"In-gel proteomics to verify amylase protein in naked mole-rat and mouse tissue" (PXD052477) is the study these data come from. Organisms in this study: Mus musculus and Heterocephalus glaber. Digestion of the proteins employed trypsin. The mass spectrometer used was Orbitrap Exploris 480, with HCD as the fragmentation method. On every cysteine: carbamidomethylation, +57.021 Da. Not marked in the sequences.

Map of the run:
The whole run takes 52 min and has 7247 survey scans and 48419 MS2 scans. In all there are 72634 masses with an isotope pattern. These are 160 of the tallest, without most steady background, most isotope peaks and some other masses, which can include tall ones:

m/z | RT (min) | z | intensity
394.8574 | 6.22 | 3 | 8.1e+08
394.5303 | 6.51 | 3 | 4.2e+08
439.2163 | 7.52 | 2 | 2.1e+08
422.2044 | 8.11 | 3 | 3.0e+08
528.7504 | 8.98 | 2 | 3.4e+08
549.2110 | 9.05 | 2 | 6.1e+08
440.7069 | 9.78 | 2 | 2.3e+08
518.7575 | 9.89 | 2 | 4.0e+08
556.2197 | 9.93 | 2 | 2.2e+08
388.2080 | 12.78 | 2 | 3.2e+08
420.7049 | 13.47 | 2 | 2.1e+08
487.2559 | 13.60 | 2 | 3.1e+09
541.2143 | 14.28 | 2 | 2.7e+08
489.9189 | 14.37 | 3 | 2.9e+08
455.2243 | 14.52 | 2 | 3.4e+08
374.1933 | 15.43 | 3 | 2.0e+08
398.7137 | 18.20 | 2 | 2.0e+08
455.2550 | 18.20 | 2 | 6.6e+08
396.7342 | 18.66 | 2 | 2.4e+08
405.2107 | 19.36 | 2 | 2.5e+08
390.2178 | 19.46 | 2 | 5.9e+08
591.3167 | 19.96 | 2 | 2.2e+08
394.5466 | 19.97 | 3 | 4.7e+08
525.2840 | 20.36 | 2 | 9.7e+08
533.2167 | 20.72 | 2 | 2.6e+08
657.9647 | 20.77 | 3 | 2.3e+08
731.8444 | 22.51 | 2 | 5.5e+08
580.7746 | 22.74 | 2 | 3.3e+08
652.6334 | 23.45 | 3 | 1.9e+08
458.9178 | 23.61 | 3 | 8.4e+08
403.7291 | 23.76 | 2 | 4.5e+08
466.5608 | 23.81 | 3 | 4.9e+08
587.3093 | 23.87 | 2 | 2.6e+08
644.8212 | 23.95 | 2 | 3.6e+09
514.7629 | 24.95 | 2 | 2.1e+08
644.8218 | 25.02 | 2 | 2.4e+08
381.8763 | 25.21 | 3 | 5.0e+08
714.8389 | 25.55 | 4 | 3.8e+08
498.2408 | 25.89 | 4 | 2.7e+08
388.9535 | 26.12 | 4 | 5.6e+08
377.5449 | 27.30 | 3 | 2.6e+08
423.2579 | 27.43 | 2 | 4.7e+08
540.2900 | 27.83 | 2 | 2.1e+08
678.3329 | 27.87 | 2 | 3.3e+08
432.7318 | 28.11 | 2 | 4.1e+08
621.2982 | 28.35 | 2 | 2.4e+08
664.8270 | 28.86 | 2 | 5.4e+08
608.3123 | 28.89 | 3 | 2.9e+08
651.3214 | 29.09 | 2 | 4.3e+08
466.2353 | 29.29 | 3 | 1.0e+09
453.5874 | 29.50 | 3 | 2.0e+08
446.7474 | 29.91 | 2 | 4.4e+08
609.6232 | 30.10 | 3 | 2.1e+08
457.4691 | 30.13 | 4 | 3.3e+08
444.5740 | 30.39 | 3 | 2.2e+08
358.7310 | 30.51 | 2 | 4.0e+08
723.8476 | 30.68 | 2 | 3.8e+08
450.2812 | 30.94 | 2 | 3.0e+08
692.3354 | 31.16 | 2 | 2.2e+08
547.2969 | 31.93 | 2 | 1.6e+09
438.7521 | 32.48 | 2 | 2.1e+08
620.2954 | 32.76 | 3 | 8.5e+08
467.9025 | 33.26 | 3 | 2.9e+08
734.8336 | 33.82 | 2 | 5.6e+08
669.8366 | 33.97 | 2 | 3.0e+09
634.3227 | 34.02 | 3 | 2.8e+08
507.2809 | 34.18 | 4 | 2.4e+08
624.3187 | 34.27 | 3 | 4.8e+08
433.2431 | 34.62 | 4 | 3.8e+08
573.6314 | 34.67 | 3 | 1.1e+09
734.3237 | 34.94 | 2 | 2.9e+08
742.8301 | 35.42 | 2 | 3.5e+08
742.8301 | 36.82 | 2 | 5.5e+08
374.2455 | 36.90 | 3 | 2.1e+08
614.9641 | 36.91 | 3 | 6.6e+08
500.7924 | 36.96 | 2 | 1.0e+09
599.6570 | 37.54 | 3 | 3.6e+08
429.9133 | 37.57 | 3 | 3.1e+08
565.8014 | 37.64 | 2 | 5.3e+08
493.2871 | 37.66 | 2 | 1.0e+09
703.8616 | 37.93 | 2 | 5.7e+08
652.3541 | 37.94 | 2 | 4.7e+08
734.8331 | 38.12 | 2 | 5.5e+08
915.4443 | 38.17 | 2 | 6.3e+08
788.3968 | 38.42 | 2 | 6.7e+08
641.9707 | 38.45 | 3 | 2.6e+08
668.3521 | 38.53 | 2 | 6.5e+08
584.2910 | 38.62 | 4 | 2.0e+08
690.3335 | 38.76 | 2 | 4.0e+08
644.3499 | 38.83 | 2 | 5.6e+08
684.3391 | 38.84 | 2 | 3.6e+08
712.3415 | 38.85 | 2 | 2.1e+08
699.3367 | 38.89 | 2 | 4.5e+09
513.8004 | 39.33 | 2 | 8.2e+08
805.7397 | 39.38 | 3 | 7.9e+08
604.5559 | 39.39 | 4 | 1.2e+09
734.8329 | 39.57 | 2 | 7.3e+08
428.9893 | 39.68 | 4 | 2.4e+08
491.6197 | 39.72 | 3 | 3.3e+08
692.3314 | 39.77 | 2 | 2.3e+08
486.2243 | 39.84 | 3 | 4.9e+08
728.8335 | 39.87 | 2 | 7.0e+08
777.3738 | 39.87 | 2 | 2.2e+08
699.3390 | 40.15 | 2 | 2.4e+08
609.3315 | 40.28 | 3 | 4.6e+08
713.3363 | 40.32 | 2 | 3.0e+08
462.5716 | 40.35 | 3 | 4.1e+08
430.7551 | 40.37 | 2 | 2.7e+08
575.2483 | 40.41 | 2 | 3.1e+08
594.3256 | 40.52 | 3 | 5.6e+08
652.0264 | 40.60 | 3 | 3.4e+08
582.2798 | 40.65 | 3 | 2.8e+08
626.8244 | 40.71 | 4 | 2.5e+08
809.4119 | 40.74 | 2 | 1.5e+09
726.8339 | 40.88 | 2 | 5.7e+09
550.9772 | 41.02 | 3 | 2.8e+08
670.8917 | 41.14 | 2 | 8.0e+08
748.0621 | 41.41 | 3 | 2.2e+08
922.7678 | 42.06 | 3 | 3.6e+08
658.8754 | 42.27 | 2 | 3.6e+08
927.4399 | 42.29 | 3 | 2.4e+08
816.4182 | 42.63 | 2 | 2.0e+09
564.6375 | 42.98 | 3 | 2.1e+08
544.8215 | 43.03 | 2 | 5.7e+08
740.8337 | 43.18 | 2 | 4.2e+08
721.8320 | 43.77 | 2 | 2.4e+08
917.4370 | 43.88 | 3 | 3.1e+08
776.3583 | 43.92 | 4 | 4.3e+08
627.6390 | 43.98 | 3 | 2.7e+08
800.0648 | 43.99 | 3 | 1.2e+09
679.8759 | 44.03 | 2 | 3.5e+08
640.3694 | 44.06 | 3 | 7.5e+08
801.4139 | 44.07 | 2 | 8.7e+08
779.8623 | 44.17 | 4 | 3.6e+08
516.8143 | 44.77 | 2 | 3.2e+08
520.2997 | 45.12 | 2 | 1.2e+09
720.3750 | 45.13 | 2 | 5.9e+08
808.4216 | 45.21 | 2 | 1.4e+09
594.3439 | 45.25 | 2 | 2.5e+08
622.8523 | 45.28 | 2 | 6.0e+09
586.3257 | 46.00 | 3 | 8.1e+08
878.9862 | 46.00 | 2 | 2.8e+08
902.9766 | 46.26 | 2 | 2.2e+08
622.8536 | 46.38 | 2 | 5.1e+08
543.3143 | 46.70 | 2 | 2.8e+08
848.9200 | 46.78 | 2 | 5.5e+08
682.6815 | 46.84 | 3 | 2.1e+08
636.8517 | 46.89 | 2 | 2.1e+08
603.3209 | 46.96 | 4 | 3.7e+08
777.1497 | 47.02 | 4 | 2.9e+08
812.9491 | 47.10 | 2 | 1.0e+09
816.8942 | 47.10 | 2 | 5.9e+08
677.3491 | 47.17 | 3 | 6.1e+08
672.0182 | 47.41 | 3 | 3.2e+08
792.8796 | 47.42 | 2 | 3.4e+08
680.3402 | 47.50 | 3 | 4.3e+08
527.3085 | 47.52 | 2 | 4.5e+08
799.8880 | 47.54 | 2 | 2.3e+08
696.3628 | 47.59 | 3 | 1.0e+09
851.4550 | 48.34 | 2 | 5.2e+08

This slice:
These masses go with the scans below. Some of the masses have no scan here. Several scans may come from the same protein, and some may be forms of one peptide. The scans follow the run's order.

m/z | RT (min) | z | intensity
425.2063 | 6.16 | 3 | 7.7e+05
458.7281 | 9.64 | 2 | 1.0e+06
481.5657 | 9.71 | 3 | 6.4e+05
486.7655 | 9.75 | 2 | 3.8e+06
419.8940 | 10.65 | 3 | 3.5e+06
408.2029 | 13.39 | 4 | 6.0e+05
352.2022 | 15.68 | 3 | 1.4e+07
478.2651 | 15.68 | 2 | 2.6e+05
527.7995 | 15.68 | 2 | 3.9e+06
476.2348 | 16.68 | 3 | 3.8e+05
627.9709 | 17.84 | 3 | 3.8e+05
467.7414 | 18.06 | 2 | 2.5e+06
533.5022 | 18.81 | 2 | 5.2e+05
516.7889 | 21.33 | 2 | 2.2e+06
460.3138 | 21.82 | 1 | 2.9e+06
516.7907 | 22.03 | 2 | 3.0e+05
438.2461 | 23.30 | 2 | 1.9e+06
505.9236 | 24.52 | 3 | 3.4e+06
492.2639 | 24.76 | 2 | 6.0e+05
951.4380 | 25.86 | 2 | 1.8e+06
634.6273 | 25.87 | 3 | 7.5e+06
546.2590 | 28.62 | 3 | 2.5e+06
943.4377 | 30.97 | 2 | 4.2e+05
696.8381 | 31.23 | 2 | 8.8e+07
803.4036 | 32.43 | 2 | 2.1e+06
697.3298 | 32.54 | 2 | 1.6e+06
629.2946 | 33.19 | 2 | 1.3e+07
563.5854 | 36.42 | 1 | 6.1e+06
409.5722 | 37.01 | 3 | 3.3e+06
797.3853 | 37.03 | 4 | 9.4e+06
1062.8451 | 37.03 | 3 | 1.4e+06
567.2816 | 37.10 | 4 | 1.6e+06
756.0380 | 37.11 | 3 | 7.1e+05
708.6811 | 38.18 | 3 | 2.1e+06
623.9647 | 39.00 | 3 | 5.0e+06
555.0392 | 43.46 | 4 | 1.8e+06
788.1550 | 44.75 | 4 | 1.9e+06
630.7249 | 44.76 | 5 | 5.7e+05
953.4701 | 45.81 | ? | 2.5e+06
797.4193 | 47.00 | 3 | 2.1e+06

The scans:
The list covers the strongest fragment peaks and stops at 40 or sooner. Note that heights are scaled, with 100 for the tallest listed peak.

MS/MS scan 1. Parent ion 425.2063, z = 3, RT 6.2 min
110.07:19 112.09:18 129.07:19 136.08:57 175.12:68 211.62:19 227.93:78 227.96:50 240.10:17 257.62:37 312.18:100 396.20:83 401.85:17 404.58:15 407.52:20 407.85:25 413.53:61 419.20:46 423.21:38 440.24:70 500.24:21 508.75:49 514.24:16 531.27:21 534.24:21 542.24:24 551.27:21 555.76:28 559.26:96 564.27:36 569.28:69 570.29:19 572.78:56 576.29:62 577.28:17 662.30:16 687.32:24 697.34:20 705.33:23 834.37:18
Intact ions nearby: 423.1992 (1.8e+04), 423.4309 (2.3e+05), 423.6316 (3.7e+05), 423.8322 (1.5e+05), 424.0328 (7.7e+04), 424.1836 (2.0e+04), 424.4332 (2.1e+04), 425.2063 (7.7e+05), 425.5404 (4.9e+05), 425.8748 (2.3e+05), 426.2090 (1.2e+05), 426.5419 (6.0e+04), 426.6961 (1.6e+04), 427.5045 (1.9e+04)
Fragment ions:
175.12: y1
312.18: y2
440.24: y3
569.28: y4
697.34: y5
508.75: y7(2+)
572.78: y8(2+)
705.33: b5
834.37: b6
423.21: y3-17
551.27: y4-18
500.24: y7-17(2+)
564.27: y8-17(2+)
240.10: b2-18
396.20: b3-18
559.26: b4-18
687.32: b5-18
419.20: prec-18(3+)
576.29: int(QRYQ)
110.07: immonium H
112.09: immonium R-17
136.08: immonium Y
ID: EQRYQEQHR - confident
Source protein: Drebrin-like protein (Dbnl, Q62418, Mus musculus)

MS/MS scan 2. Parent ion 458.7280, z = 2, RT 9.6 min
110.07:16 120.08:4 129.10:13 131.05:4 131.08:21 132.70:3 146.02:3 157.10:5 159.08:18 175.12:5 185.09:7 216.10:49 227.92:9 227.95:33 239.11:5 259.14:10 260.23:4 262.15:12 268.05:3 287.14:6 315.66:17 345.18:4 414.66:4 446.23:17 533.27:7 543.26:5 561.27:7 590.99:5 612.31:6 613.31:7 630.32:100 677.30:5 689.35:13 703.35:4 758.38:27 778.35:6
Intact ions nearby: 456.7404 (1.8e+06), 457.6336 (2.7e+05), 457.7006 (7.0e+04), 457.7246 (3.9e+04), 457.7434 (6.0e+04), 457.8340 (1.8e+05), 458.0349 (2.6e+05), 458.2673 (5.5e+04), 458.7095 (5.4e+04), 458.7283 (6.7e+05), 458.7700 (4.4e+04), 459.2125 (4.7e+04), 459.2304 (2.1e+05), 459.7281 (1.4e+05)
Fragment ions:
175.12: y1
262.15: y2
446.23: y4
533.27: y5
630.32: y6
315.66: y6(2+)
758.38: y8
159.08: b2
216.10: b3
287.14: b4
612.31: y6-18
131.08: a2
259.14: a4
157.10: int(PS-28)
185.09: int(PS)
ID: SAGAPSPSSR - confident
Source protein: Drebrin-like protein (Dbnl, Q62418, Mus musculus)

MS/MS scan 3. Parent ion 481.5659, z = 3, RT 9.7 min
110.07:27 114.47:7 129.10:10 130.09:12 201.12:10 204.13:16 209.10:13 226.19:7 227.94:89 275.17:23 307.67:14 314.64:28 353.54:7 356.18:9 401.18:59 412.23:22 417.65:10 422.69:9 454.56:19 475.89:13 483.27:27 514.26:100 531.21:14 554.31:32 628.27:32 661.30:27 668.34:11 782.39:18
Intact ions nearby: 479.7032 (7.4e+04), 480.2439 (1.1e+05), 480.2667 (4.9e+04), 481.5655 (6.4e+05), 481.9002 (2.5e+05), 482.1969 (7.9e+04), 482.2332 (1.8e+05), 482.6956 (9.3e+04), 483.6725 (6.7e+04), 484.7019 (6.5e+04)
Fragment ions:
204.13: y2
275.17: y3
412.23: y4
483.27: y5
554.31: y6
668.34: y7
782.39: y8
401.18: b3
514.26: b4
661.30: b5
129.10: y1-18
130.09: y1-17
475.89: prec-17(3+)
209.10: int(AH)
110.07: immonium H
ID: REDLM[Oxidation]NNAAHAGK - confident
Source protein: 4-aminobutyrate aminotransferase, mitochondrial (Abat, A0AAX6Q3Y9, Heterocephalus glaber)

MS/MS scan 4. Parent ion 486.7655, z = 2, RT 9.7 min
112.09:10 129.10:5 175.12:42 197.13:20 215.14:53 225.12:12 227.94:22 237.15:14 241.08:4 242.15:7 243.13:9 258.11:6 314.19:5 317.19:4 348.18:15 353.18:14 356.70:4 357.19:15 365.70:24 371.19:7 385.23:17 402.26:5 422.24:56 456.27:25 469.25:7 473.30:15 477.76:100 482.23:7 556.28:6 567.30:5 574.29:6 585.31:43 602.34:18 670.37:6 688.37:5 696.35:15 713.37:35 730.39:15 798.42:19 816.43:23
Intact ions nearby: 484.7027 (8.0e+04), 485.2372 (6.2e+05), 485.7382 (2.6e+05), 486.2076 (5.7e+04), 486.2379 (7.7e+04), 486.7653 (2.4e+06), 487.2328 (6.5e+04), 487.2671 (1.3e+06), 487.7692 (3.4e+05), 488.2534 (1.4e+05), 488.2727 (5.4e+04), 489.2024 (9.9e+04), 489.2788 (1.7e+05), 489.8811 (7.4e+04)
Fragment ions:
175.12: y1
402.26: y3
473.30: y4
237.15: y4(2+)
602.34: y5
730.39: y6
365.70: y6(2+)
422.24: y7(2+)
243.13: b2
371.19: b3
798.42: b7
314.19: y2-17
385.23: y3-17
456.27: y4-17
585.31: y5-17
713.37: y6-17
356.70: y6-18(2+)
357.19: y6-17(2+)
225.12: b2-18
353.18: b3-18
482.23: b4-18
215.14: a2
477.76: prec-18(2+)
242.15: int(LQ)
258.11: int(QE)
112.09: immonium R-17
ID: ELQEAARR - confident
Source protein: Drebrin-like protein (Dbnl, Q62418, Mus musculus)

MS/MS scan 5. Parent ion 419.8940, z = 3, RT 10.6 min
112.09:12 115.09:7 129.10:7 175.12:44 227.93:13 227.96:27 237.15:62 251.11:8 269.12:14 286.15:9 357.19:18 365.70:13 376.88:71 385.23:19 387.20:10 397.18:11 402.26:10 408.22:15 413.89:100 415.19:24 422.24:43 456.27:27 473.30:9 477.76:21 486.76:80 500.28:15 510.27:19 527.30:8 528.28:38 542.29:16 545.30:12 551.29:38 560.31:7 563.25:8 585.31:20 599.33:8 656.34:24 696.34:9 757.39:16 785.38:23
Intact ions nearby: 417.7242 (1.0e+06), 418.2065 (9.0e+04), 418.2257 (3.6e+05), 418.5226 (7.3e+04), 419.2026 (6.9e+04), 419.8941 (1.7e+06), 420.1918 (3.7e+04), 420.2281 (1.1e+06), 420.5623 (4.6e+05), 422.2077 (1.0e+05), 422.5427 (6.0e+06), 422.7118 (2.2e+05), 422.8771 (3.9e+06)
Relative to scan 4, the neutral mass is about 285.14 Da heavier. Recurring here: that scan's y1, y3, y4, y4(2+), y6(2+) and y7(2+). Shifted by that mass: scan 4's b2 to 528.28 (b4 here), b3 to 656.34 (b5 here).
Fragment ions:
175.12: y1
402.26: y3
473.30: y4
237.15: y4(2+)
365.70: y6(2+)
422.24: y7(2+)
486.76: y8(2+)
376.88: y9(3+)
286.15: b2
415.19: b3
528.28: b4
656.34: b5
785.38: b6
385.23: y3-17
456.27: y4-17
585.31: y5-17
357.19: y6-17(2+)
477.76: y8-18(2+)
269.12: b2-17
397.18: b3-18
510.27: b4-18
387.20: a3
500.28: a4
757.39: a6
413.89: prec-18(3+)
527.30: int(RELQ)
112.09: immonium R-17
ID: ERELQEAARR - confident
Source protein: Drebrin-like protein (Dbnl, Q62418, Mus musculus)

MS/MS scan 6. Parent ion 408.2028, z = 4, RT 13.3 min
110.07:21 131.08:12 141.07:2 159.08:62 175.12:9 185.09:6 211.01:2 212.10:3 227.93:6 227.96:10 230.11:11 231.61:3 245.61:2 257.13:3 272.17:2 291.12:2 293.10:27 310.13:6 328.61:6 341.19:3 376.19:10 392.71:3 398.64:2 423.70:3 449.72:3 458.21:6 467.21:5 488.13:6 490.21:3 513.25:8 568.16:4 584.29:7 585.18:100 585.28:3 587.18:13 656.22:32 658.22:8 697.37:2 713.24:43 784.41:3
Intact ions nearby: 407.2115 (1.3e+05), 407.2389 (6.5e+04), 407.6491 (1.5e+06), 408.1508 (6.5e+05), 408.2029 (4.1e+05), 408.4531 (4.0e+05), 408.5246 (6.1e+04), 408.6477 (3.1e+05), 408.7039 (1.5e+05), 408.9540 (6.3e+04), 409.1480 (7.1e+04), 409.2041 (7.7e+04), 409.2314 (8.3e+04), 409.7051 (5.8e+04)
Fragment ions:
175.12: y1
376.19: y3
513.25: y4
257.13: y4(2+)
584.29: y5
697.37: y6
784.41: y7
392.71: y7(2+)
449.72: y8(2+)
490.21: b4
245.61: b4(2+)
310.13: b5(2+)
423.70: b7(2+)
467.21: b8(2+)
458.21: b8-18(2+)
110.07: immonium H
ID: HTNHELNSLAHSNR - confident
Source protein: Friend virus susceptibility protein 1 (Fv1, P70213, Mus musculus)

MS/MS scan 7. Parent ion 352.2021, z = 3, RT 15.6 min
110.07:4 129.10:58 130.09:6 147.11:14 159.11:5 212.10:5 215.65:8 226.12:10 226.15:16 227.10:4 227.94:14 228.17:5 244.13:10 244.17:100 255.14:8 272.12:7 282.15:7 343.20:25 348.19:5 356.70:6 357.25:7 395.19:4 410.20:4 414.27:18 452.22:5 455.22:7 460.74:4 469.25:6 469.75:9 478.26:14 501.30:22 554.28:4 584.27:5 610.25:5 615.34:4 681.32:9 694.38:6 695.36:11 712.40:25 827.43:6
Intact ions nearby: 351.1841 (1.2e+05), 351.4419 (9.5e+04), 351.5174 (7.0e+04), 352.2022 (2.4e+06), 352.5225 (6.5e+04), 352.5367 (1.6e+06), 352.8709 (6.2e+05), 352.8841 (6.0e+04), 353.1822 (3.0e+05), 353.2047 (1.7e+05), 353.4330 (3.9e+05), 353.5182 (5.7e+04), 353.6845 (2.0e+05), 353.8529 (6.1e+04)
Fragment ions:
147.11: y1
244.17: y2
357.25: y3
414.27: y4
501.30: y5
615.34: y6
712.40: y7
356.70: y7(2+)
827.43: y8
478.26: y9(2+)
228.17: b2
343.20: b3
554.28: b5
129.10: y1-18
130.09: y1-17
226.15: y2-18
694.38: y7-18
695.36: y7-17
348.19: y7-17(2+)
469.75: y9-17(2+)
681.32: b7-17
212.10: int(PN)
244.13: int(KD)
455.22: int(KDPN)
ID: VKDPNSGLPK - confident
Source protein: Drebrin-like protein (Dbnl, Q62418, Mus musculus)

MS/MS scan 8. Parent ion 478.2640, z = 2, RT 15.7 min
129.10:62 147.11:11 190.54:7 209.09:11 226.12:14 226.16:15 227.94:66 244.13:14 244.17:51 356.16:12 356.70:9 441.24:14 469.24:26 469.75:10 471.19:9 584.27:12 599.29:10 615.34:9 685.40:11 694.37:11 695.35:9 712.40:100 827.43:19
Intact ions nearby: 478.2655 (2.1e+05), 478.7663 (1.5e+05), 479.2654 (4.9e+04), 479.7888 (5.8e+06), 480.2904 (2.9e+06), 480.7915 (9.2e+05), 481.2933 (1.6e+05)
Relative to scan 7, this peptide measures about 99.07 Da lighter. The two peak together, so the shorter may have broken off the longer in the ion source. Shared peaks include that scan's y1, y2, y6, y7, y7(2+) and y8. Moved by the same mass: scan 7's b3 to 244.13 (b2 here).
Fragment ions:
147.11: y1
244.17: y2
615.34: y6
712.40: y7
356.70: y7(2+)
827.43: y8
244.13: b2
599.29: b6
129.10: y1-18
226.16: y2-18
226.12: b2-18
694.37: b7-18
469.75: prec-17(2+)
356.16: int(PNSG)
469.24: int(PNSGL)
ID: KDPNSGLPK - confident
Source protein: Drebrin-like protein (Dbnl, Q62418, Mus musculus)

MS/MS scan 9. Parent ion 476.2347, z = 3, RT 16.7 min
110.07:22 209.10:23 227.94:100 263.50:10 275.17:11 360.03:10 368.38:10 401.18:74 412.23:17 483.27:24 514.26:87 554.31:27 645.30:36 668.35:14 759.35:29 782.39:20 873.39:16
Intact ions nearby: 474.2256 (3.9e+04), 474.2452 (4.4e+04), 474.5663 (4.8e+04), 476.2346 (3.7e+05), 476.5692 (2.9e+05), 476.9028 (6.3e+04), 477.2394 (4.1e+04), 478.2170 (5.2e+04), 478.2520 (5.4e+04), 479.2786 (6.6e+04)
Compared with scan 3, the neutral mass is about 15.99 Da lighter. The peaks in common include that scan's b3, b4, y3, y4, y5, y6, y7 and y8. Moved by the same mass: that scan's b5 to 645.30.
Fragment ions:
275.17: y3
412.23: y4
483.27: y5
554.31: y6
668.35: y7
782.39: y8
401.18: b3
514.26: b4
645.30: b5
759.35: b6
873.39: b7
209.10: int(AH)
110.07: immonium H
ID: REDLMNNAAHAGK - confident
Source protein: 4-aminobutyrate aminotransferase, mitochondrial (Abat, A0AAX6Q3Y9, Heterocephalus glaber)

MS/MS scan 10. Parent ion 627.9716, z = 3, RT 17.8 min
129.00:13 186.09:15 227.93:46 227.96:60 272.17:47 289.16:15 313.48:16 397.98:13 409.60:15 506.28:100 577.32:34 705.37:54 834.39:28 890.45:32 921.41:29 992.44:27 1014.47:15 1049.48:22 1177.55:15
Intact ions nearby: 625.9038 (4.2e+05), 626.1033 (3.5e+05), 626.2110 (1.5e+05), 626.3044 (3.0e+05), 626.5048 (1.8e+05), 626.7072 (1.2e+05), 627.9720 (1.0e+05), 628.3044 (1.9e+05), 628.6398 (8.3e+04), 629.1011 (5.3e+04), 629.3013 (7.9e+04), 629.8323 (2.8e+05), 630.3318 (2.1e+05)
Fragment ions:
272.17: y2
506.28: y4
577.32: y5
289.16: y5(2+)
705.37: y6
890.45: y8
1177.55: y11
834.39: b6
921.41: b7
992.44: b8
1049.48: b9
186.09: int(GQ)
ID: TRQEW[Trp->Kynurenin]ESAGQQAPHPR - likely
Source protein: Drebrin-like protein (Dbnl, Q62418, Mus musculus), if the peptide is right

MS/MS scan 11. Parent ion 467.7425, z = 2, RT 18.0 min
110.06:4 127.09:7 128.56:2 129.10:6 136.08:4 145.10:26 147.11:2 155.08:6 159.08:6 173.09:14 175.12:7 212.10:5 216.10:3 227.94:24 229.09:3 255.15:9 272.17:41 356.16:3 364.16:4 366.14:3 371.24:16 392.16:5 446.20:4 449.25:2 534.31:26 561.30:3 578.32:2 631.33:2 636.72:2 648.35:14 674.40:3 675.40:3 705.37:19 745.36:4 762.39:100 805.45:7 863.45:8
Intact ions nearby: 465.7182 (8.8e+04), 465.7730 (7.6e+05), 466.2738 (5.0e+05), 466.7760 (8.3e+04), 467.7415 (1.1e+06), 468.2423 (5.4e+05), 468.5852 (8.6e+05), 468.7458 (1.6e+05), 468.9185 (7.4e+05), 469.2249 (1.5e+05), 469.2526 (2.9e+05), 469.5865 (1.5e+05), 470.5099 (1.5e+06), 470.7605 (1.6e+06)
Fragment ions:
175.12: y1
272.17: y2
371.24: y3
534.31: y4
648.35: y5
705.37: y6
762.39: y7
173.09: b2
255.15: y2-17
745.36: y7-17
155.08: b2-18
212.10: b3-18
145.10: a2
159.08: int(TG)
216.10: int(TGG)
229.09: int(GGN)
392.16: int(GGNY)
136.08: immonium Y
ID: ATGGNYVPR - confident
Source protein: Tubulin beta-4A chain (Tubb4a, Q9D6F9, Mus musculus)

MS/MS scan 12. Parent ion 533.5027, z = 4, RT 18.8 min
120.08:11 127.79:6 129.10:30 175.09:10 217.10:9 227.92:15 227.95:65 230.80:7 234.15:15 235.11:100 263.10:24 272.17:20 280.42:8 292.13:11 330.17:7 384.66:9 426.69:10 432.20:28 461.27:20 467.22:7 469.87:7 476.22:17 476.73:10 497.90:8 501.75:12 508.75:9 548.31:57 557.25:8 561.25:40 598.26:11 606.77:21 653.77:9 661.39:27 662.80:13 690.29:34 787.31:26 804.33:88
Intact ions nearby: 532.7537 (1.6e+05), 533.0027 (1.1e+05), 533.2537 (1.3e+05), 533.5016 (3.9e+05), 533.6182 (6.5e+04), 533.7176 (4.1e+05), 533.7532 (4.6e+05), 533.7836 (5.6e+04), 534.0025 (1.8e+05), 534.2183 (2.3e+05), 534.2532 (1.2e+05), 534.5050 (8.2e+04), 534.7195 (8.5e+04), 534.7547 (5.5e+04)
Fragment ions:
234.15: y2
461.27: y4
548.31: y5
661.39: y6
432.20: b4
426.69: b7(2+)
476.22: b8(2+)
598.26: b10(2+)
129.10: y1-18
467.22: b8-18(2+)
653.77: b11-17(2+)
ID: GRMSM[Dioxidation]KEVDEQM[Oxidation]LSVQSK - unlikely
Source protein: Tubulin beta-4A chain (Tubb4a, Q9D6F9, Mus musculus), if the peptide is right

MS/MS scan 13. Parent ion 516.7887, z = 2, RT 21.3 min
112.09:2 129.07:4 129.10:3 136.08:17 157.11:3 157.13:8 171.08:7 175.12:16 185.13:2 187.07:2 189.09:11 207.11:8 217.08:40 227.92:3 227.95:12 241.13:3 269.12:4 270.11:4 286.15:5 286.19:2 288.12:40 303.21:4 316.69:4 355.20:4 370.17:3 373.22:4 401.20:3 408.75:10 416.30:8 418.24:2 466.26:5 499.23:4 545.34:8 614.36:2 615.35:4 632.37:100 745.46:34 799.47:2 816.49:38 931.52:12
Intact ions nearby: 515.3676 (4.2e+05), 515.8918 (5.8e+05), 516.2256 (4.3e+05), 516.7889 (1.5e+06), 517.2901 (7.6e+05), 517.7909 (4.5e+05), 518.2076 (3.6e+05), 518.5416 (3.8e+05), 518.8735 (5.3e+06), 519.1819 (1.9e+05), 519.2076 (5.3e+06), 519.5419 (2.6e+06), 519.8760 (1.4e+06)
Fragment ions:
175.12: y1
303.21: y2
416.30: y3
545.34: y4
632.37: y5
316.69: y5(2+)
745.46: y6
816.49: y7
408.75: y7(2+)
931.52: y8
466.26: y8(2+)
217.08: b2
288.12: b3
401.20: b4
157.11: y1-18
286.19: y2-17
614.36: y5-18
615.35: y5-17
799.47: y7-17
270.11: b3-18
189.09: a2
157.13: int(AI-28)
185.13: int(AI)
187.07: int(N[Deamidated]A)
112.09: immonium R-17
ID: TN[Deamidated]AISEIKR - confident
Source protein: Drebrin-like protein (Dbnl, Q62418, Mus musculus)

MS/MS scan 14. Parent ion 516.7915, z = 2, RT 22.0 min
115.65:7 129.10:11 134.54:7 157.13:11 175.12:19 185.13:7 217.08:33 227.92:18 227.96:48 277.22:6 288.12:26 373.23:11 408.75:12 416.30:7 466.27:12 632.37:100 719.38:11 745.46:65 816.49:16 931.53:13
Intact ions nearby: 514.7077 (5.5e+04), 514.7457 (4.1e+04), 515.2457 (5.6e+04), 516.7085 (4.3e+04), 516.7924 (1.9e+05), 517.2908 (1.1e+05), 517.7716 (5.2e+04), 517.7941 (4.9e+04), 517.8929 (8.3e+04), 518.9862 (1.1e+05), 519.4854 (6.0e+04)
Same precursor as scan 13. Shared peaks include scan 13's y1, y3, y5, y6, y7, y7(2+), y8 and y8(2+).
Fragment ions:
175.12: y1
416.30: y3
632.37: y5
745.46: y6
373.23: y6(2+)
816.49: y7
408.75: y7(2+)
931.53: y8
466.27: y8(2+)
217.08: b2
288.12: b3
157.13: int(AI-28)
185.13: int(AI)
ID: TN[Deamidated]AISEIKR - probable
Source protein: Drebrin-like protein (Dbnl, Q62418, Mus musculus)

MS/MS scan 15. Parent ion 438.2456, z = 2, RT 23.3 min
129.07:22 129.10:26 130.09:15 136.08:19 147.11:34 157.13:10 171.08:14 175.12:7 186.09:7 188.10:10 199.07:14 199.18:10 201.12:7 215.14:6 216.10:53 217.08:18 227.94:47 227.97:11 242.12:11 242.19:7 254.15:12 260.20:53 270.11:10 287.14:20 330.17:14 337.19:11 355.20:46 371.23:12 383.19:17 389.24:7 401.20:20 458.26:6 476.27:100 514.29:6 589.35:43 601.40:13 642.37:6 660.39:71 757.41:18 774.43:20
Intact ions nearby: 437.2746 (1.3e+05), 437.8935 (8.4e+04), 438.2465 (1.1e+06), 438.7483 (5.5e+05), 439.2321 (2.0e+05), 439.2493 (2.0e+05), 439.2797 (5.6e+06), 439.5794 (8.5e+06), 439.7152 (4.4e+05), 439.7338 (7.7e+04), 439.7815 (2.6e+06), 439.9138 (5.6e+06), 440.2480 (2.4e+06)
Fragment ions:
147.11: y1
260.20: y2
389.24: y3
476.27: y4
589.35: y5
660.39: y6
774.43: y7
216.10: b2
287.14: b3
129.10: y1-18
130.09: y1-17
242.19: y2-18
371.23: y3-18
458.26: y4-18
757.41: y7-17
199.07: b2-17
270.11: b3-17
383.19: b4-17
188.10: a2
186.09: int(NA)
201.12: int(IS)
217.08: int(SE)
330.17: int(ISE)
401.20: int(AISE)
ID: TNAISEIK - confident
Source protein: Drebrin-like protein (Dbnl, Q62418, Mus musculus)

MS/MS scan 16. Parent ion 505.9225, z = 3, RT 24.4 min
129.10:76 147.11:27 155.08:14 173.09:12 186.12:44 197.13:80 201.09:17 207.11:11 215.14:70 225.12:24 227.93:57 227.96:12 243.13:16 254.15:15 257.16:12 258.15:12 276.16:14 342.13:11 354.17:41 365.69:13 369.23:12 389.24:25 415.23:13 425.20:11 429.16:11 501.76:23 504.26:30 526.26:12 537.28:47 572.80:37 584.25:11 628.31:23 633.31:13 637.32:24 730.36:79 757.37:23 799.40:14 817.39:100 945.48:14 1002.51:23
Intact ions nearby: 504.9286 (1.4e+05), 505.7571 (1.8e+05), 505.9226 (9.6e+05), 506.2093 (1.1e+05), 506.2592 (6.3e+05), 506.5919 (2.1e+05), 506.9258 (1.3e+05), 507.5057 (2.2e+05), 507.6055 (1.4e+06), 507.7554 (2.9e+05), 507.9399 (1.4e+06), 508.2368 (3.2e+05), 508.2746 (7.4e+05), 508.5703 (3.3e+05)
Fragment ions: -
ID: no peptide assigned

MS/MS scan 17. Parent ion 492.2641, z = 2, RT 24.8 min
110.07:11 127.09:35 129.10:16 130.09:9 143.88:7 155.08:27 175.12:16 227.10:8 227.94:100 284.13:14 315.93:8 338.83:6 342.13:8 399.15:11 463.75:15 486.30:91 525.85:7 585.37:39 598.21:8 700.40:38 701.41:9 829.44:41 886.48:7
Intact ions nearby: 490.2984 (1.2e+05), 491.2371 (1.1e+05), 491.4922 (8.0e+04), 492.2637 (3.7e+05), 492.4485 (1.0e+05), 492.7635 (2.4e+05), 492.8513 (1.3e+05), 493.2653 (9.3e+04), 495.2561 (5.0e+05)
Fragment ions:
175.12: y1
486.30: y4
585.37: y5
700.40: y6
829.44: y7
463.75: y8(2+)
155.08: b2
284.13: b3
399.15: b4
127.09: a2
227.10: int(PE)
342.13: int(PED)
ID: GPEDVPITR - confident
Source protein: Friend virus susceptibility protein 1 (Fv1, P70213, Mus musculus)

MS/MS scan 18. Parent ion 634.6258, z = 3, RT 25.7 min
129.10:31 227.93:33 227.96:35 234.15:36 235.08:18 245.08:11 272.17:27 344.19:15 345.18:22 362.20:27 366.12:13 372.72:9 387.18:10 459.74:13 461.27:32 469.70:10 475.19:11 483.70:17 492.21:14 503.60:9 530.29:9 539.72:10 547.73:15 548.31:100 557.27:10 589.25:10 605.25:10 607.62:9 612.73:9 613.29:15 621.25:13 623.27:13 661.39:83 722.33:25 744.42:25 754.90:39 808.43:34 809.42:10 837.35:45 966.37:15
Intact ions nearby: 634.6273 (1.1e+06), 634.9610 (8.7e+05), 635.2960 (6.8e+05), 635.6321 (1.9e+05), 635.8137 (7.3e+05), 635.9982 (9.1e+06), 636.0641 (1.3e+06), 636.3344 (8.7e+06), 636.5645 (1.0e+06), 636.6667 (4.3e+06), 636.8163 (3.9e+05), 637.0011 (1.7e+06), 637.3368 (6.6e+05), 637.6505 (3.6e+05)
Fragment ions:
234.15: y2
362.20: y3
461.27: y4
548.31: y5
661.39: y6
808.43: y7
235.08: b2
366.12: b3
722.33: b6
837.35: b7
483.70: b8(2+)
547.73: b9(2+)
621.25: b10(2+)
129.10: y1-18
344.19: y3-18
345.18: y3-17
530.29: y5-18
744.42: y7-64
459.74: y8-18(2+)
605.25: b5-18
475.19: b8-17(2+)
612.73: b10-17(2+)
613.29: prec-64(3+)
245.08: int(DE)
ID: M[Oxidation]SMKEVDEQM[Oxidation]LSVQSK - confident
Source protein: Tubulin beta-4A chain (Tubb4a, Q9D6F9, Mus musculus)

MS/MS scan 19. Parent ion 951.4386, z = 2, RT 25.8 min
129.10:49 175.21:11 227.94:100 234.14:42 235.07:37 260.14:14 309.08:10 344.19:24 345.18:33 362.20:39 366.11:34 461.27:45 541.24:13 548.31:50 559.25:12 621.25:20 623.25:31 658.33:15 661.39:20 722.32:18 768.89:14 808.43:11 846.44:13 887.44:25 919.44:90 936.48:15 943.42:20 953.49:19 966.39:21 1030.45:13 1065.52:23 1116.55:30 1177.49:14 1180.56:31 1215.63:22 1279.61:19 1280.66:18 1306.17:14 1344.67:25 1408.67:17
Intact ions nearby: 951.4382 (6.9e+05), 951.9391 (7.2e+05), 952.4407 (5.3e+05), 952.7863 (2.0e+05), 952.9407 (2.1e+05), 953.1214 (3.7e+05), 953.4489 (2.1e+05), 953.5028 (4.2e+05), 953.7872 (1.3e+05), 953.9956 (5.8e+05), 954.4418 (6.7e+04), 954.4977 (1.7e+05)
Same neutral mass as scan 18, at another charge and at about the same time. The peaks in common include scan 18's b6, b10(2+), y2, y3, y4, y5, y6 and y7.
Fragment ions:
234.14: y2
362.20: y3
461.27: y4
548.31: y5
661.39: y6
808.43: y7
936.48: y8
1065.52: y9
1180.56: y10
1279.61: y11
1408.67: y12
768.89: y13(2+)
235.07: b2
366.11: b3
623.25: b5
722.32: b6
966.39: b8
621.25: b10(2+)
129.10: y1-18
344.19: y3-18
345.18: y3-17
919.44: y8-17
1116.55: y10-64
1215.63: y11-64
1344.67: y12-64
559.25: b5-64
1030.45: b9-64
260.14: int(MK)
ID: M[Oxidation]SMKEVDEQM[Oxidation]LSVQSK - probable
Source protein: Tubulin beta-4A chain (Tubb4a, Q9D6F9, Mus musculus)

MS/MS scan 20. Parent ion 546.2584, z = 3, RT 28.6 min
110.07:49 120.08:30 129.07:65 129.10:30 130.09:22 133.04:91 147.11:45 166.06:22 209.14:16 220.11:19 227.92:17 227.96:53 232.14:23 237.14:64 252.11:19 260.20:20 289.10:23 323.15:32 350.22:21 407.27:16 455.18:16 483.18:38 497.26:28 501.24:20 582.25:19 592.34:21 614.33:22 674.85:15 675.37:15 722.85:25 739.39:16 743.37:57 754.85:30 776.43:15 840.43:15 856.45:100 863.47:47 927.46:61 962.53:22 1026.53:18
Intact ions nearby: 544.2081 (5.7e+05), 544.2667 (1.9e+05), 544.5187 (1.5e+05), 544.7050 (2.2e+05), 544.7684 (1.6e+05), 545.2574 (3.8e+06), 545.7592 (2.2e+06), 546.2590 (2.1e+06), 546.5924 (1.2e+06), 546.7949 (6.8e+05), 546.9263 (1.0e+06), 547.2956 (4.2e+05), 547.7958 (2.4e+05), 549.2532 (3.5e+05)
Fragment ions:
147.11: y1
260.20: y2
407.27: y3
592.34: y5
739.39: y6
840.43: y7
927.46: y8
1026.53: y9
754.85: y13(2+)
129.07: b2
289.10: b3
129.10: y1-18
130.09: y1-17
776.43: y7-64
962.53: y9-64
722.85: y13-64(2+)
323.15: int(ANH)
483.18: int(CANH)
110.07: immonium H
120.08: immonium F
133.04: immonium C(cam)
ID: GACANHVSTM[Oxidation]ANFLK - confident
Source protein: Drebrin-like protein (Dbnl, Q62418, Mus musculus)
Further peaks fit a co-eluting peptide: VHIEIGPDGR/2 at m/z 546.79, with y2 232.14, b2 237.14, b3 350.22, y5 501.24, y6 614.33, y7 743.37, y8 856.45

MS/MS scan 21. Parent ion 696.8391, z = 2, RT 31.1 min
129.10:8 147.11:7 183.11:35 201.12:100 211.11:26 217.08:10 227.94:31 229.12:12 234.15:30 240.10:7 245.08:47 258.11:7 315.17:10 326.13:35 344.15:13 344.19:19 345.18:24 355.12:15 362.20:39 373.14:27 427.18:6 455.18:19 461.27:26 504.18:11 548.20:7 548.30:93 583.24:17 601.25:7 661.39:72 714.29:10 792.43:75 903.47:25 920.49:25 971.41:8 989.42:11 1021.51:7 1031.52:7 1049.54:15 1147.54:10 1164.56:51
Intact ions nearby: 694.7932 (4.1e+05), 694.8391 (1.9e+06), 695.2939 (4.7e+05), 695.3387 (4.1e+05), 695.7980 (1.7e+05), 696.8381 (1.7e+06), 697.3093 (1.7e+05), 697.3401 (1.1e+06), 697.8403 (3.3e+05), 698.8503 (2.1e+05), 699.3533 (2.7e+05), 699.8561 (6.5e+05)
Against scan 18, this peptide measures about 509.19 Da lighter. The peaks in common include that scan's y2, y3, y4, y5 and y6.
Fragment ions:
147.11: y1
234.15: y2
362.20: y3
461.27: y4
548.30: y5
661.39: y6
792.43: y7
920.49: y8
1049.54: y9
1164.56: y10
229.12: b2
344.15: b3
601.25: b5
129.10: y1-18
344.19: y3-18
345.18: y3-17
903.47: y8-17
1031.52: y9-18
1147.54: y10-17
211.11: b2-18
326.13: b3-18
455.18: b4-18
583.24: b5-18
201.12: a2
217.08: int(DE-28)
240.10: int(EQ-18)
245.08: int(DE)
258.11: int(EQ)
315.17: int(SVQ)
355.12: int(DEQ-18)
373.14: int(DEQ)
504.18: int(DEQM)
ID: EVDEQMLSVQSK - confident
Source protein: Tubulin beta-4A chain (Tubb4a, Q9D6F9, Mus musculus)

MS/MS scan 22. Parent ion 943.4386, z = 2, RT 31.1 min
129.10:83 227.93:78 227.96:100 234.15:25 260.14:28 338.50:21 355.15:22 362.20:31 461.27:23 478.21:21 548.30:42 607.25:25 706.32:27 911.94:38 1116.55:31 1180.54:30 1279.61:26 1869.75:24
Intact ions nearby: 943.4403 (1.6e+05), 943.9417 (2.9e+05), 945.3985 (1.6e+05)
Compared with scan 18, the neutral mass is about 15.99 Da lighter. The peaks in common include scan 18's y2, y3, y4 and y5. Moved by the same mass: that scan's b6 to 706.32.
Fragment ions:
234.15: y2
362.20: y3
461.27: y4
548.30: y5
1180.54: y10
1279.61: y11
478.21: b4
607.25: b5
706.32: b6
129.10: y1-18
1116.55: y10-64
ID: MSMKEVDEQM[Oxidation]LSVQSK - probable
Source protein: Tubulin beta-4A chain (Tubb4a, Q9D6F9, Mus musculus)

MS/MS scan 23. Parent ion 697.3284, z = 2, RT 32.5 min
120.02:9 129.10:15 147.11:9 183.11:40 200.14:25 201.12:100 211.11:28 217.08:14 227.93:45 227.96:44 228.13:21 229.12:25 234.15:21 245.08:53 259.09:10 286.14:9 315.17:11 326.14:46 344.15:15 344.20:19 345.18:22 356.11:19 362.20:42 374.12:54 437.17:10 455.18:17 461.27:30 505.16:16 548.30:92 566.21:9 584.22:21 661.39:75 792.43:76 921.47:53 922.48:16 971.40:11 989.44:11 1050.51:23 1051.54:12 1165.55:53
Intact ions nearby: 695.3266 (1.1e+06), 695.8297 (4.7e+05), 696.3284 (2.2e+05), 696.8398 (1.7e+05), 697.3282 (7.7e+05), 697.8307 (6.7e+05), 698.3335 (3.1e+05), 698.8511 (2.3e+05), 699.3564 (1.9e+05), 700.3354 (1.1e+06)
Compared with scan 21, the neutral mass is about 0.98 Da heavier. Recurring here: that scan's b3, y1, y2, y3, y4, y5, y6 and y7. Shifted by that mass: that scan's y8 to 921.47, y9 to 1050.51, y10 to 1165.55.
Fragment ions:
147.11: y1
234.15: y2
362.20: y3
461.27: y4
548.30: y5
661.39: y6
792.43: y7
921.47: y8
1050.51: y9
1165.55: y10
229.12: b2
344.15: b3
129.10: y1-18
344.20: y3-18
345.18: y3-17
211.11: b2-18
326.14: b3-18
455.18: b4-18
584.22: b5-18
201.12: a2
200.14: int(VQ-28)
217.08: int(DE-28)
228.13: int(VQ)
245.08: int(DE)
259.09: int(EQ[Deamidated])
374.12: int(DEQ[Deamidated])
505.16: int(DEQ[Deamidated]M)
ID: EVDEQ[Deamidated]MLSVQSK - confident
Source protein: Tubulin beta-4A chain (Tubb4a, Q9D6F9, Mus musculus)

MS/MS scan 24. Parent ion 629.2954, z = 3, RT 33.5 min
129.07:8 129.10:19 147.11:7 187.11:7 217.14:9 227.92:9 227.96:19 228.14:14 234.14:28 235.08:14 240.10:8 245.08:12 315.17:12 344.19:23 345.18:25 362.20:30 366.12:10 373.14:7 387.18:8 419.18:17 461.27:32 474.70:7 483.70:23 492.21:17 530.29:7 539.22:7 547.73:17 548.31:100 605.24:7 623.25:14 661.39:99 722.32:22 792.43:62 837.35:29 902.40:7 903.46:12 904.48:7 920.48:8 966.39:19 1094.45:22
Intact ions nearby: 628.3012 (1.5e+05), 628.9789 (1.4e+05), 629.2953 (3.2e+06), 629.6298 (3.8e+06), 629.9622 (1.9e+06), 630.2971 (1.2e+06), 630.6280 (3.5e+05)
The same neutral mass as scan 22, at another charge, but 2 min later. A modification may sit on another residue here, which would move the fragments between the two sites. Recurring here: scan 22's y2, y3, y4 and y5.
Fragment ions:
147.11: y1
234.14: y2
362.20: y3
461.27: y4
548.31: y5
661.39: y6
792.43: y7
920.48: y8
235.08: b2
366.12: b3
623.25: b5
722.32: b6
837.35: b7
419.18: b7(2+)
966.39: b8
483.70: b8(2+)
1094.45: b9
547.73: b9(2+)
129.10: y1-18
344.19: y3-18
345.18: y3-17
530.29: y5-18
903.46: y8-17
605.24: b5-18
474.70: b8-18(2+)
187.11: int(SV)
228.14: int(VQ)
245.08: int(DE)
315.17: int(SVQ)
373.14: int(DEQ)
ID: M[Oxidation]SMKEVDEQMLSVQSK - confident
Source protein: Tubulin beta-4A chain (Tubb4a, Q9D6F9, Mus musculus)

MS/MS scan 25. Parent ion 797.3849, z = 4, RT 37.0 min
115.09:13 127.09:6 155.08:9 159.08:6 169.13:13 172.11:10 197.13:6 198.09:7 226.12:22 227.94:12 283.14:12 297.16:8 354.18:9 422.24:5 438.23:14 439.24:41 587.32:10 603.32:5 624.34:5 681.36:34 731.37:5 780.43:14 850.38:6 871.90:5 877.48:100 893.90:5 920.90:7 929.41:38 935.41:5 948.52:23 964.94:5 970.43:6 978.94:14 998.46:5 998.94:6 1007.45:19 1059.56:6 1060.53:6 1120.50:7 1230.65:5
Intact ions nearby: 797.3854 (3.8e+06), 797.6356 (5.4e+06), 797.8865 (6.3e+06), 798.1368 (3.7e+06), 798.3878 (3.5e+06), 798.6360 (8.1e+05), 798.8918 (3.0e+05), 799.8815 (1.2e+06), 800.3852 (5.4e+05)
Fragment ions:
438.23: y3
624.34: y5
681.36: y6
780.43: y7
877.48: y8
439.24: y8(2+)
948.52: y9
587.32: y11(2+)
1230.65: y12
159.08: b2
935.41: b9
871.90: b16(2+)
929.41: b17(2+)
978.94: b18(2+)
1007.45: b19(2+)
1059.56: y10-17
198.09: b3-18
920.90: b17-17(2+)
970.43: b18-17(2+)
998.94: b19-17(2+)
127.09: int(GP-28)
155.08: int(GP)
169.13: int(PV-28)
197.13: int(PV)
226.12: int(PQ)
283.14: int(GPQ)
297.16: int(PQA)
354.18: int(GPQA)
603.32: int(PVGSVY)
ID: ASGANYSFHKESTSFQDVGPQAPVGSVYQK - probable
Source protein: Drebrin-like protein (Dbnl, Q62418, Mus musculus)

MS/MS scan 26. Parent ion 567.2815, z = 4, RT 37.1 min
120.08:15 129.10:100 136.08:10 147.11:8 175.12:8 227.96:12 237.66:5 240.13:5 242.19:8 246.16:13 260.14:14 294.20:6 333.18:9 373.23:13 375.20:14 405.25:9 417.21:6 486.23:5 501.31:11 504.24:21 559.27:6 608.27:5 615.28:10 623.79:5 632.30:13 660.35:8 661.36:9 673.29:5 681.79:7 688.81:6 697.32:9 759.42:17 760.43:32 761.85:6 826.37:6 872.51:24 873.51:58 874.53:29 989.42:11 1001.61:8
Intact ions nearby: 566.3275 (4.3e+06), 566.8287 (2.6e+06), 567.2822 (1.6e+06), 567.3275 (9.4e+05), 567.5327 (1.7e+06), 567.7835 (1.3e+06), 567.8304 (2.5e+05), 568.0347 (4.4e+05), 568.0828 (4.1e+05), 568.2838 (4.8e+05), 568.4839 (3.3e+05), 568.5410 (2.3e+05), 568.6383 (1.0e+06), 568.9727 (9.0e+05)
Fragment ions:
175.12: y1
246.16: y2
375.20: y3
504.24: y4
632.30: y5
989.42: y8
559.27: y9(2+)
623.79: y10(2+)
697.32: y11(2+)
761.85: y12(2+)
826.37: y13(2+)
242.19: b2
405.25: b3
486.23: y4-18
615.28: y5-17
688.81: y11-17(2+)
120.08: immonium F
136.08: immonium Y
ID: LKYPLEEFEKDNQQEEAR - confident
Source protein: 4-aminobutyrate aminotransferase, mitochondrial (Abat, A0AAX6Q3Y9, Heterocephalus glaber)

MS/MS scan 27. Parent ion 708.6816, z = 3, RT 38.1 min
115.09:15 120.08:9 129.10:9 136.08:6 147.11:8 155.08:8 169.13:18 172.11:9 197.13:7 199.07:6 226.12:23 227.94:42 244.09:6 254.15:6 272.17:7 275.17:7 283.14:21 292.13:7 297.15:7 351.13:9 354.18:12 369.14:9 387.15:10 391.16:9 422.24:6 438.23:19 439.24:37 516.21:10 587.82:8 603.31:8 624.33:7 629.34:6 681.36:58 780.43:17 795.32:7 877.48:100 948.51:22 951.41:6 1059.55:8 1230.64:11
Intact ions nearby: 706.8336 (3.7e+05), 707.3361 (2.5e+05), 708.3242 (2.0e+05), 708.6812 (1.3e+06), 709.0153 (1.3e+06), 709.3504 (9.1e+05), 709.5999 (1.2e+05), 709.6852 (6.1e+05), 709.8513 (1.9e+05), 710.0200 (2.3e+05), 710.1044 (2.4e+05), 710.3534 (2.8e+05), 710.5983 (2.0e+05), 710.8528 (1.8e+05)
Relative to scan 25, the neutral mass is about 1062.49 Da lighter. Shared peaks include that scan's y3, y5, y6, y7, y8, y8(2+), y9 and y12.
Fragment ions:
147.11: y1
275.17: y2
438.23: y3
624.33: y5
681.36: y6
780.43: y7
877.48: y8
439.24: y8(2+)
948.51: y9
1230.64: y12
795.32: b7
951.41: b9
129.10: y1-18
1059.55: y10-17
199.07: b2-18
387.15: b4-18
155.08: int(GP)
169.13: int(PV-28)
197.13: int(PV)
226.12: int(PQ)
244.09: int(QD)
254.15: int(VGP)
283.14: int(GPQ)
292.13: int(YQ)
297.15: int(PQA)
354.18: int(GPQA)
391.16: int(FQD)
603.31: int(PVGSVY)
120.08: immonium F
136.08: immonium Y
ID: ESTSFQDVGPQAPVGSVYQK - confident
Source protein: Drebrin-like protein (Dbnl, Q62418, Mus musculus)

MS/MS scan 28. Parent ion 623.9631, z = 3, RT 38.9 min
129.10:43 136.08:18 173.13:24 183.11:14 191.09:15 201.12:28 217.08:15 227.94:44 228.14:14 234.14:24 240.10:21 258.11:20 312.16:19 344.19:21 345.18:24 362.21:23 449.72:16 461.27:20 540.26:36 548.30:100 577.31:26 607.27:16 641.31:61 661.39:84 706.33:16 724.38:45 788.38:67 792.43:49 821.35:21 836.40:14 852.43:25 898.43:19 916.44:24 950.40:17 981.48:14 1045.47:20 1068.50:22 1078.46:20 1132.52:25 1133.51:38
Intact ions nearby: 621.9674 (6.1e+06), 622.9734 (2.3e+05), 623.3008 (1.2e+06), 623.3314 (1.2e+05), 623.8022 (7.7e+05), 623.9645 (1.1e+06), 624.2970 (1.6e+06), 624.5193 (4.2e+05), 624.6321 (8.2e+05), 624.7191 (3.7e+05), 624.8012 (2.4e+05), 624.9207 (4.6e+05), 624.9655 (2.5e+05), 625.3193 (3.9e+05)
Against scan 22, this peptide measures about 16.00 Da lighter. The peaks in common include scan 22's b5, b6, y2, y3, y4 and y5.
Fragment ions:
234.14: y2
362.21: y3
461.27: y4
548.30: y5
661.39: y6
792.43: y7
607.27: b5
706.33: b6
821.35: b7
950.40: b8
1078.46: b9
129.10: y1-18
344.19: y3-18
345.18: y3-17
191.09: a2
ID: MSMKEVDEQMLSVQSK - confident
Source protein: Tubulin beta-4A chain (Tubb4a, Q9D6F9, Mus musculus)

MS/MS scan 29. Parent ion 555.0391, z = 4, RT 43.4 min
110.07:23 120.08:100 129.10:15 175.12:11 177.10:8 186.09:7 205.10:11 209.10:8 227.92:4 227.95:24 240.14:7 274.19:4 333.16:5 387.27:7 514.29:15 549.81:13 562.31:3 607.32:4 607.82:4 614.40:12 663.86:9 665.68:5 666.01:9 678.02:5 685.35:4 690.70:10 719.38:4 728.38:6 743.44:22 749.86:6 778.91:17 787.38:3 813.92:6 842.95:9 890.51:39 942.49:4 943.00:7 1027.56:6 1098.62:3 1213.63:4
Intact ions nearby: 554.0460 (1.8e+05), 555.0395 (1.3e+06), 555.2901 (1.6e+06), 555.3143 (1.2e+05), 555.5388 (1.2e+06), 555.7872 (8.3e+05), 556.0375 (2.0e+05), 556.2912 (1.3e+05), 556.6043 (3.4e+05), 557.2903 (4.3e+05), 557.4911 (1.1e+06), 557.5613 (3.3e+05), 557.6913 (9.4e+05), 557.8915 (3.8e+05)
Fragment ions:
175.12: y1
274.19: y2
387.27: y3
614.40: y5
743.44: y6
890.51: y7
1027.56: y8
514.29: y8(2+)
1098.62: y9
549.81: y9(2+)
1213.63: y10
607.32: y10(2+)
663.86: y11(2+)
728.38: y12(2+)
778.91: y13(2+)
842.95: y14(2+)
562.31: y14(3+)
943.00: y16(2+)
690.70: y18(3+)
205.10: b2
333.16: b3
719.38: y12-18(2+)
177.10: a2
186.09: int(GQ)
209.10: int(AH)
110.07: immonium H
120.08: immonium F
607.82: y10(2+) isotope
ID: FGQAEKTELDAHFENLLVR - confident
Source protein: Endophilin-B2 (Sh3glb2, A0AAX6R0X7, Heterocephalus glaber)

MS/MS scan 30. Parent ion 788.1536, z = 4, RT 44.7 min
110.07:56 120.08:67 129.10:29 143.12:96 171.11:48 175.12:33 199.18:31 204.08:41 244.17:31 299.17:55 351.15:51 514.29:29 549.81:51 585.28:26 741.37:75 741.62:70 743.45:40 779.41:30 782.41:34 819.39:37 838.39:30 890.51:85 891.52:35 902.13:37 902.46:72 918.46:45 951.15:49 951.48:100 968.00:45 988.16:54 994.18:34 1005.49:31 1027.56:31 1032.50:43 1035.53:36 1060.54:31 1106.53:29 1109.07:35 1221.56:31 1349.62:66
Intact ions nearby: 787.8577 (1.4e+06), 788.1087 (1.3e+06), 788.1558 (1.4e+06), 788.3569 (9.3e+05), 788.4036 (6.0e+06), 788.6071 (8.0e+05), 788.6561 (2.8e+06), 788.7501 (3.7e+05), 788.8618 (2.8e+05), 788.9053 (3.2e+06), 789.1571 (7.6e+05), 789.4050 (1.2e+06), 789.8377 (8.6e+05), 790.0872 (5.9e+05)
Compared with scan 29, the neutral mass is about 932.46 Da heavier. Shared peaks include scan 29's y1, y6, y7, y8, y8(2+) and y9(2+).
Fragment ions:
175.12: y1
743.45: y6
890.51: y7
1027.56: y8
514.29: y8(2+)
549.81: y9(2+)
1035.53: y18(2+)
1109.07: y19(2+)
782.41: y20(3+)
902.13: y23(3+)
951.15: y24(3+)
171.11: b2
299.17: b3
143.12: a2
110.07: immonium H
120.08: immonium F
902.46: y23(3+) isotope
951.48: y24(3+) isotope
ID: AVQFTEEKFGQAEKTELDAHFENLLVR - probable
Source protein: Endophilin-B2 (Sh3glb2, A0AAX6R0X7, Heterocephalus glaber)
Further peaks fit a co-eluting peptide: ILGADTSVDLEETGR/2 at m/z 788.40, with y7 819.39, y8 918.46, y9 1005.49, y10 1106.53, y11 1221.56, y13 1349.62

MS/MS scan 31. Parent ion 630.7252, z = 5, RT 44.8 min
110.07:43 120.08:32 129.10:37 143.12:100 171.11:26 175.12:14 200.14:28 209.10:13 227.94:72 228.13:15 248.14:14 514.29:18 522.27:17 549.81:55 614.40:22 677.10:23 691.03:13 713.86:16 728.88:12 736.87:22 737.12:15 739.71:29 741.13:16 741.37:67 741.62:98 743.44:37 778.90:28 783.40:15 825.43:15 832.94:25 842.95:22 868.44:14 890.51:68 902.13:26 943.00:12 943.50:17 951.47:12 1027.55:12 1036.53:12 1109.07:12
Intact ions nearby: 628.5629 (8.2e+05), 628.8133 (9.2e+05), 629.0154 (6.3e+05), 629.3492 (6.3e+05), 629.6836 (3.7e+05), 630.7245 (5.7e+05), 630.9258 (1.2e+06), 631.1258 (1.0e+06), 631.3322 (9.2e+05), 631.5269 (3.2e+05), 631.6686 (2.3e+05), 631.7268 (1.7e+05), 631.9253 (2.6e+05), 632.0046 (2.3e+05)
The same neutral mass as scan 30, in a different charge state and at about the same time. The peaks in common include that scan's b2, y1, y6, y7, y8(2+), y9(2+), y19(2+) and y23(3+).
Fragment ions:
175.12: y1
614.40: y5
743.44: y6
890.51: y7
514.29: y8(2+)
549.81: y9(2+)
778.90: y13(2+)
842.95: y14(2+)
943.00: y16(2+)
1109.07: y19(2+)
739.71: y19(3+)
825.43: y21(3+)
868.44: y22(3+)
902.13: y23(3+)
171.11: b2
143.12: a2
200.14: int(VQ-28)
209.10: int(AH)
228.13: int(VQ)
110.07: immonium H
120.08: immonium F
943.50: y16(2+) isotope
ID: AVQFTEEKFGQAEKTELDAHFENLLVR - confident
Source protein: Endophilin-B2 (Sh3glb2, A0AAX6R0X7, Heterocephalus glaber)

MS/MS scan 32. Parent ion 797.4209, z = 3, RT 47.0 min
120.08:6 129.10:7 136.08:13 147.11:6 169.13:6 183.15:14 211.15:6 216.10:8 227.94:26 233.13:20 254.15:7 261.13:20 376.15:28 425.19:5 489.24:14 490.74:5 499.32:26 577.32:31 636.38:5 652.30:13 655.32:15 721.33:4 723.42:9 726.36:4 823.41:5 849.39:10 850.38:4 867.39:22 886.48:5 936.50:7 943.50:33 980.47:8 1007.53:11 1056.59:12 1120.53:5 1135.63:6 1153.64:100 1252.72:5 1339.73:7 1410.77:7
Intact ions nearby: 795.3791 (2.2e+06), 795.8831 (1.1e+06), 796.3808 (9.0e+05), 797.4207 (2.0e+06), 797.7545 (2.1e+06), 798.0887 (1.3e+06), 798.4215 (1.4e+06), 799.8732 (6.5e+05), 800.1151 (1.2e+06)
Fragment ions:
147.11: y1
499.32: y5
636.38: y6
723.42: y7
886.48: y8
943.50: y9
1056.59: y10
1153.64: y11
577.32: y11(2+)
1252.72: y12
1339.73: y13
1410.77: y14
261.13: b2
376.15: b3
489.24: b4
652.30: b5
867.39: b7
980.47: b8
129.10: y1-18
1135.63: y11-18
1120.53: b10-18
233.13: a2
183.15: int(PI-28)
211.15: int(PI)
216.10: int(SQ)
655.32: int(PIGYSH)
136.08: immonium Y
ID: M[Oxidation]LDLYSQIASVPIGYSHPALAK - confident
Source protein: 4-aminobutyrate aminotransferase, mitochondrial (Abat, A0AAX6Q3Y9, Heterocephalus glaber)

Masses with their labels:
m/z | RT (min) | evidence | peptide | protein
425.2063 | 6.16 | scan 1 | EQRYQEQHR | Dbnl
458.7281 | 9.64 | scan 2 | SAGAPSPSSR | Dbnl
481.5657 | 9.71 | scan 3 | REDLM[Oxidation]NNAAHAGK | Abat
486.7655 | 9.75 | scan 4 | ELQEAARR | Dbnl
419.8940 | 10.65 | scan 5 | ERELQEAARR | Dbnl
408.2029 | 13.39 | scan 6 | HTNHELNSLAHSNR | Fv1
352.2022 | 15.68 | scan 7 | VKDPNSGLPK | Dbnl
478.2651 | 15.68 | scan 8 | KDPNSGLPK | Dbnl
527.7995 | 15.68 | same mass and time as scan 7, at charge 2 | VKDPNSGLPK | Dbnl
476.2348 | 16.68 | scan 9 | REDLMNNAAHAGK | Abat
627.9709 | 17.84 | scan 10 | TRQEW[Trp->Kynurenin]ESAGQQAPHPR (uncertain) | Dbnl, if the peptide is right
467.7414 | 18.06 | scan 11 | ATGGNYVPR | Tubb4a
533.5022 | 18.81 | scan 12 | GRMSM[Dioxidation]KEVDEQM[Oxidation]LSVQSK (only a guess) | Tubb4a, if the peptide is right
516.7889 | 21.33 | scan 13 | TN[Deamidated]AISEIKR | Dbnl
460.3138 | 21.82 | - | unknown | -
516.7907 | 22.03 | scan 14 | TN[Deamidated]AISEIKR | Dbnl
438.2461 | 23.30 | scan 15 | TNAISEIK | Dbnl
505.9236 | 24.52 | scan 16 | unknown | -
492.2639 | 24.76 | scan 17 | GPEDVPITR | Fv1
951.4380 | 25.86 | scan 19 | M[Oxidation]SMKEVDEQM[Oxidation]LSVQSK | Tubb4a
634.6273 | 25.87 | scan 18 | M[Oxidation]SMKEVDEQM[Oxidation]LSVQSK | Tubb4a
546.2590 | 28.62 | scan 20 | GACANHVSTM[Oxidation]ANFLK | Dbnl
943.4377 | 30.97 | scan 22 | MSMKEVDEQM[Oxidation]LSVQSK | Tubb4a
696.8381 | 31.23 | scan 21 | EVDEQMLSVQSK | Tubb4a
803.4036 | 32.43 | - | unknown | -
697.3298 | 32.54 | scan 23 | EVDEQ[Deamidated]MLSVQSK | Tubb4a
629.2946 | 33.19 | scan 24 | M[Oxidation]SMKEVDEQMLSVQSK | Tubb4a
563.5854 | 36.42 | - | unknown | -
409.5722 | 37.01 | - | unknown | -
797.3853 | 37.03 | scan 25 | ASGANYSFHKESTSFQDVGPQAPVGSVYQK | Dbnl
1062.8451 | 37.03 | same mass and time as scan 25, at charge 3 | ASGANYSFHKESTSFQDVGPQAPVGSVYQK | Dbnl
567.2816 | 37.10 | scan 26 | LKYPLEEFEKDNQQEEAR | Abat
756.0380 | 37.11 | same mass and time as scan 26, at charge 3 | LKYPLEEFEKDNQQEEAR | Abat
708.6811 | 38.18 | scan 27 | ESTSFQDVGPQAPVGSVYQK | Dbnl
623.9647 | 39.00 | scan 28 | MSMKEVDEQMLSVQSK | Tubb4a
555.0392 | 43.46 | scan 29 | FGQAEKTELDAHFENLLVR | Sh3glb2
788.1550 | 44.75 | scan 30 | AVQFTEEKFGQAEKTELDAHFENLLVR | Sh3glb2
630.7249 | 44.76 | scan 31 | AVQFTEEKFGQAEKTELDAHFENLLVR | Sh3glb2
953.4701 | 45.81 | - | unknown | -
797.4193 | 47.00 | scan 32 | M[Oxidation]LDLYSQIASVPIGYSHPALAK | Abat

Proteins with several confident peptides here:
- Scans 1, 2, 4, 5, 7, 8, 13, 14, 15, 20, 25 and 27: 11 peptides of Drebrin-like protein (Dbnl, Q62418, Mus musculus). These scans cover residues 69-78, 95-109, 135-173 and 211-239 of its 436 residues. Scan 10 may belong here too.
- Scans 3, 9, 26 and 32: 3 peptides of 4-aminobutyrate aminotransferase, mitochondrial (Abat, A0AAX6Q3Y9, Heterocephalus glaber). These scans cover residues 93-114, 251-268 and 401-413 of its 500 residues.
- Scans 6 and 17: 2 peptides of Friend virus susceptibility protein 1 (Fv1, P70213, Mus musculus). These scans cover residues 255-268 and 380-388 of its 459 residues.
- Scans 11, 18, 19, 21, 22, 23, 24 and 28: 3 peptides of Tubulin beta-4A chain (Tubb4a, Q9D6F9, Mus musculus). These scans cover residues 54-62 and 321-336 of its 444 residues. Scan 12 may belong here too.
- Scans 29, 30 and 31: 2 peptides of Endophilin-B2 (Sh3glb2, A0AAX6R0X7, Heterocephalus glaber). These scans cover residues 19-45 of its 455 residues.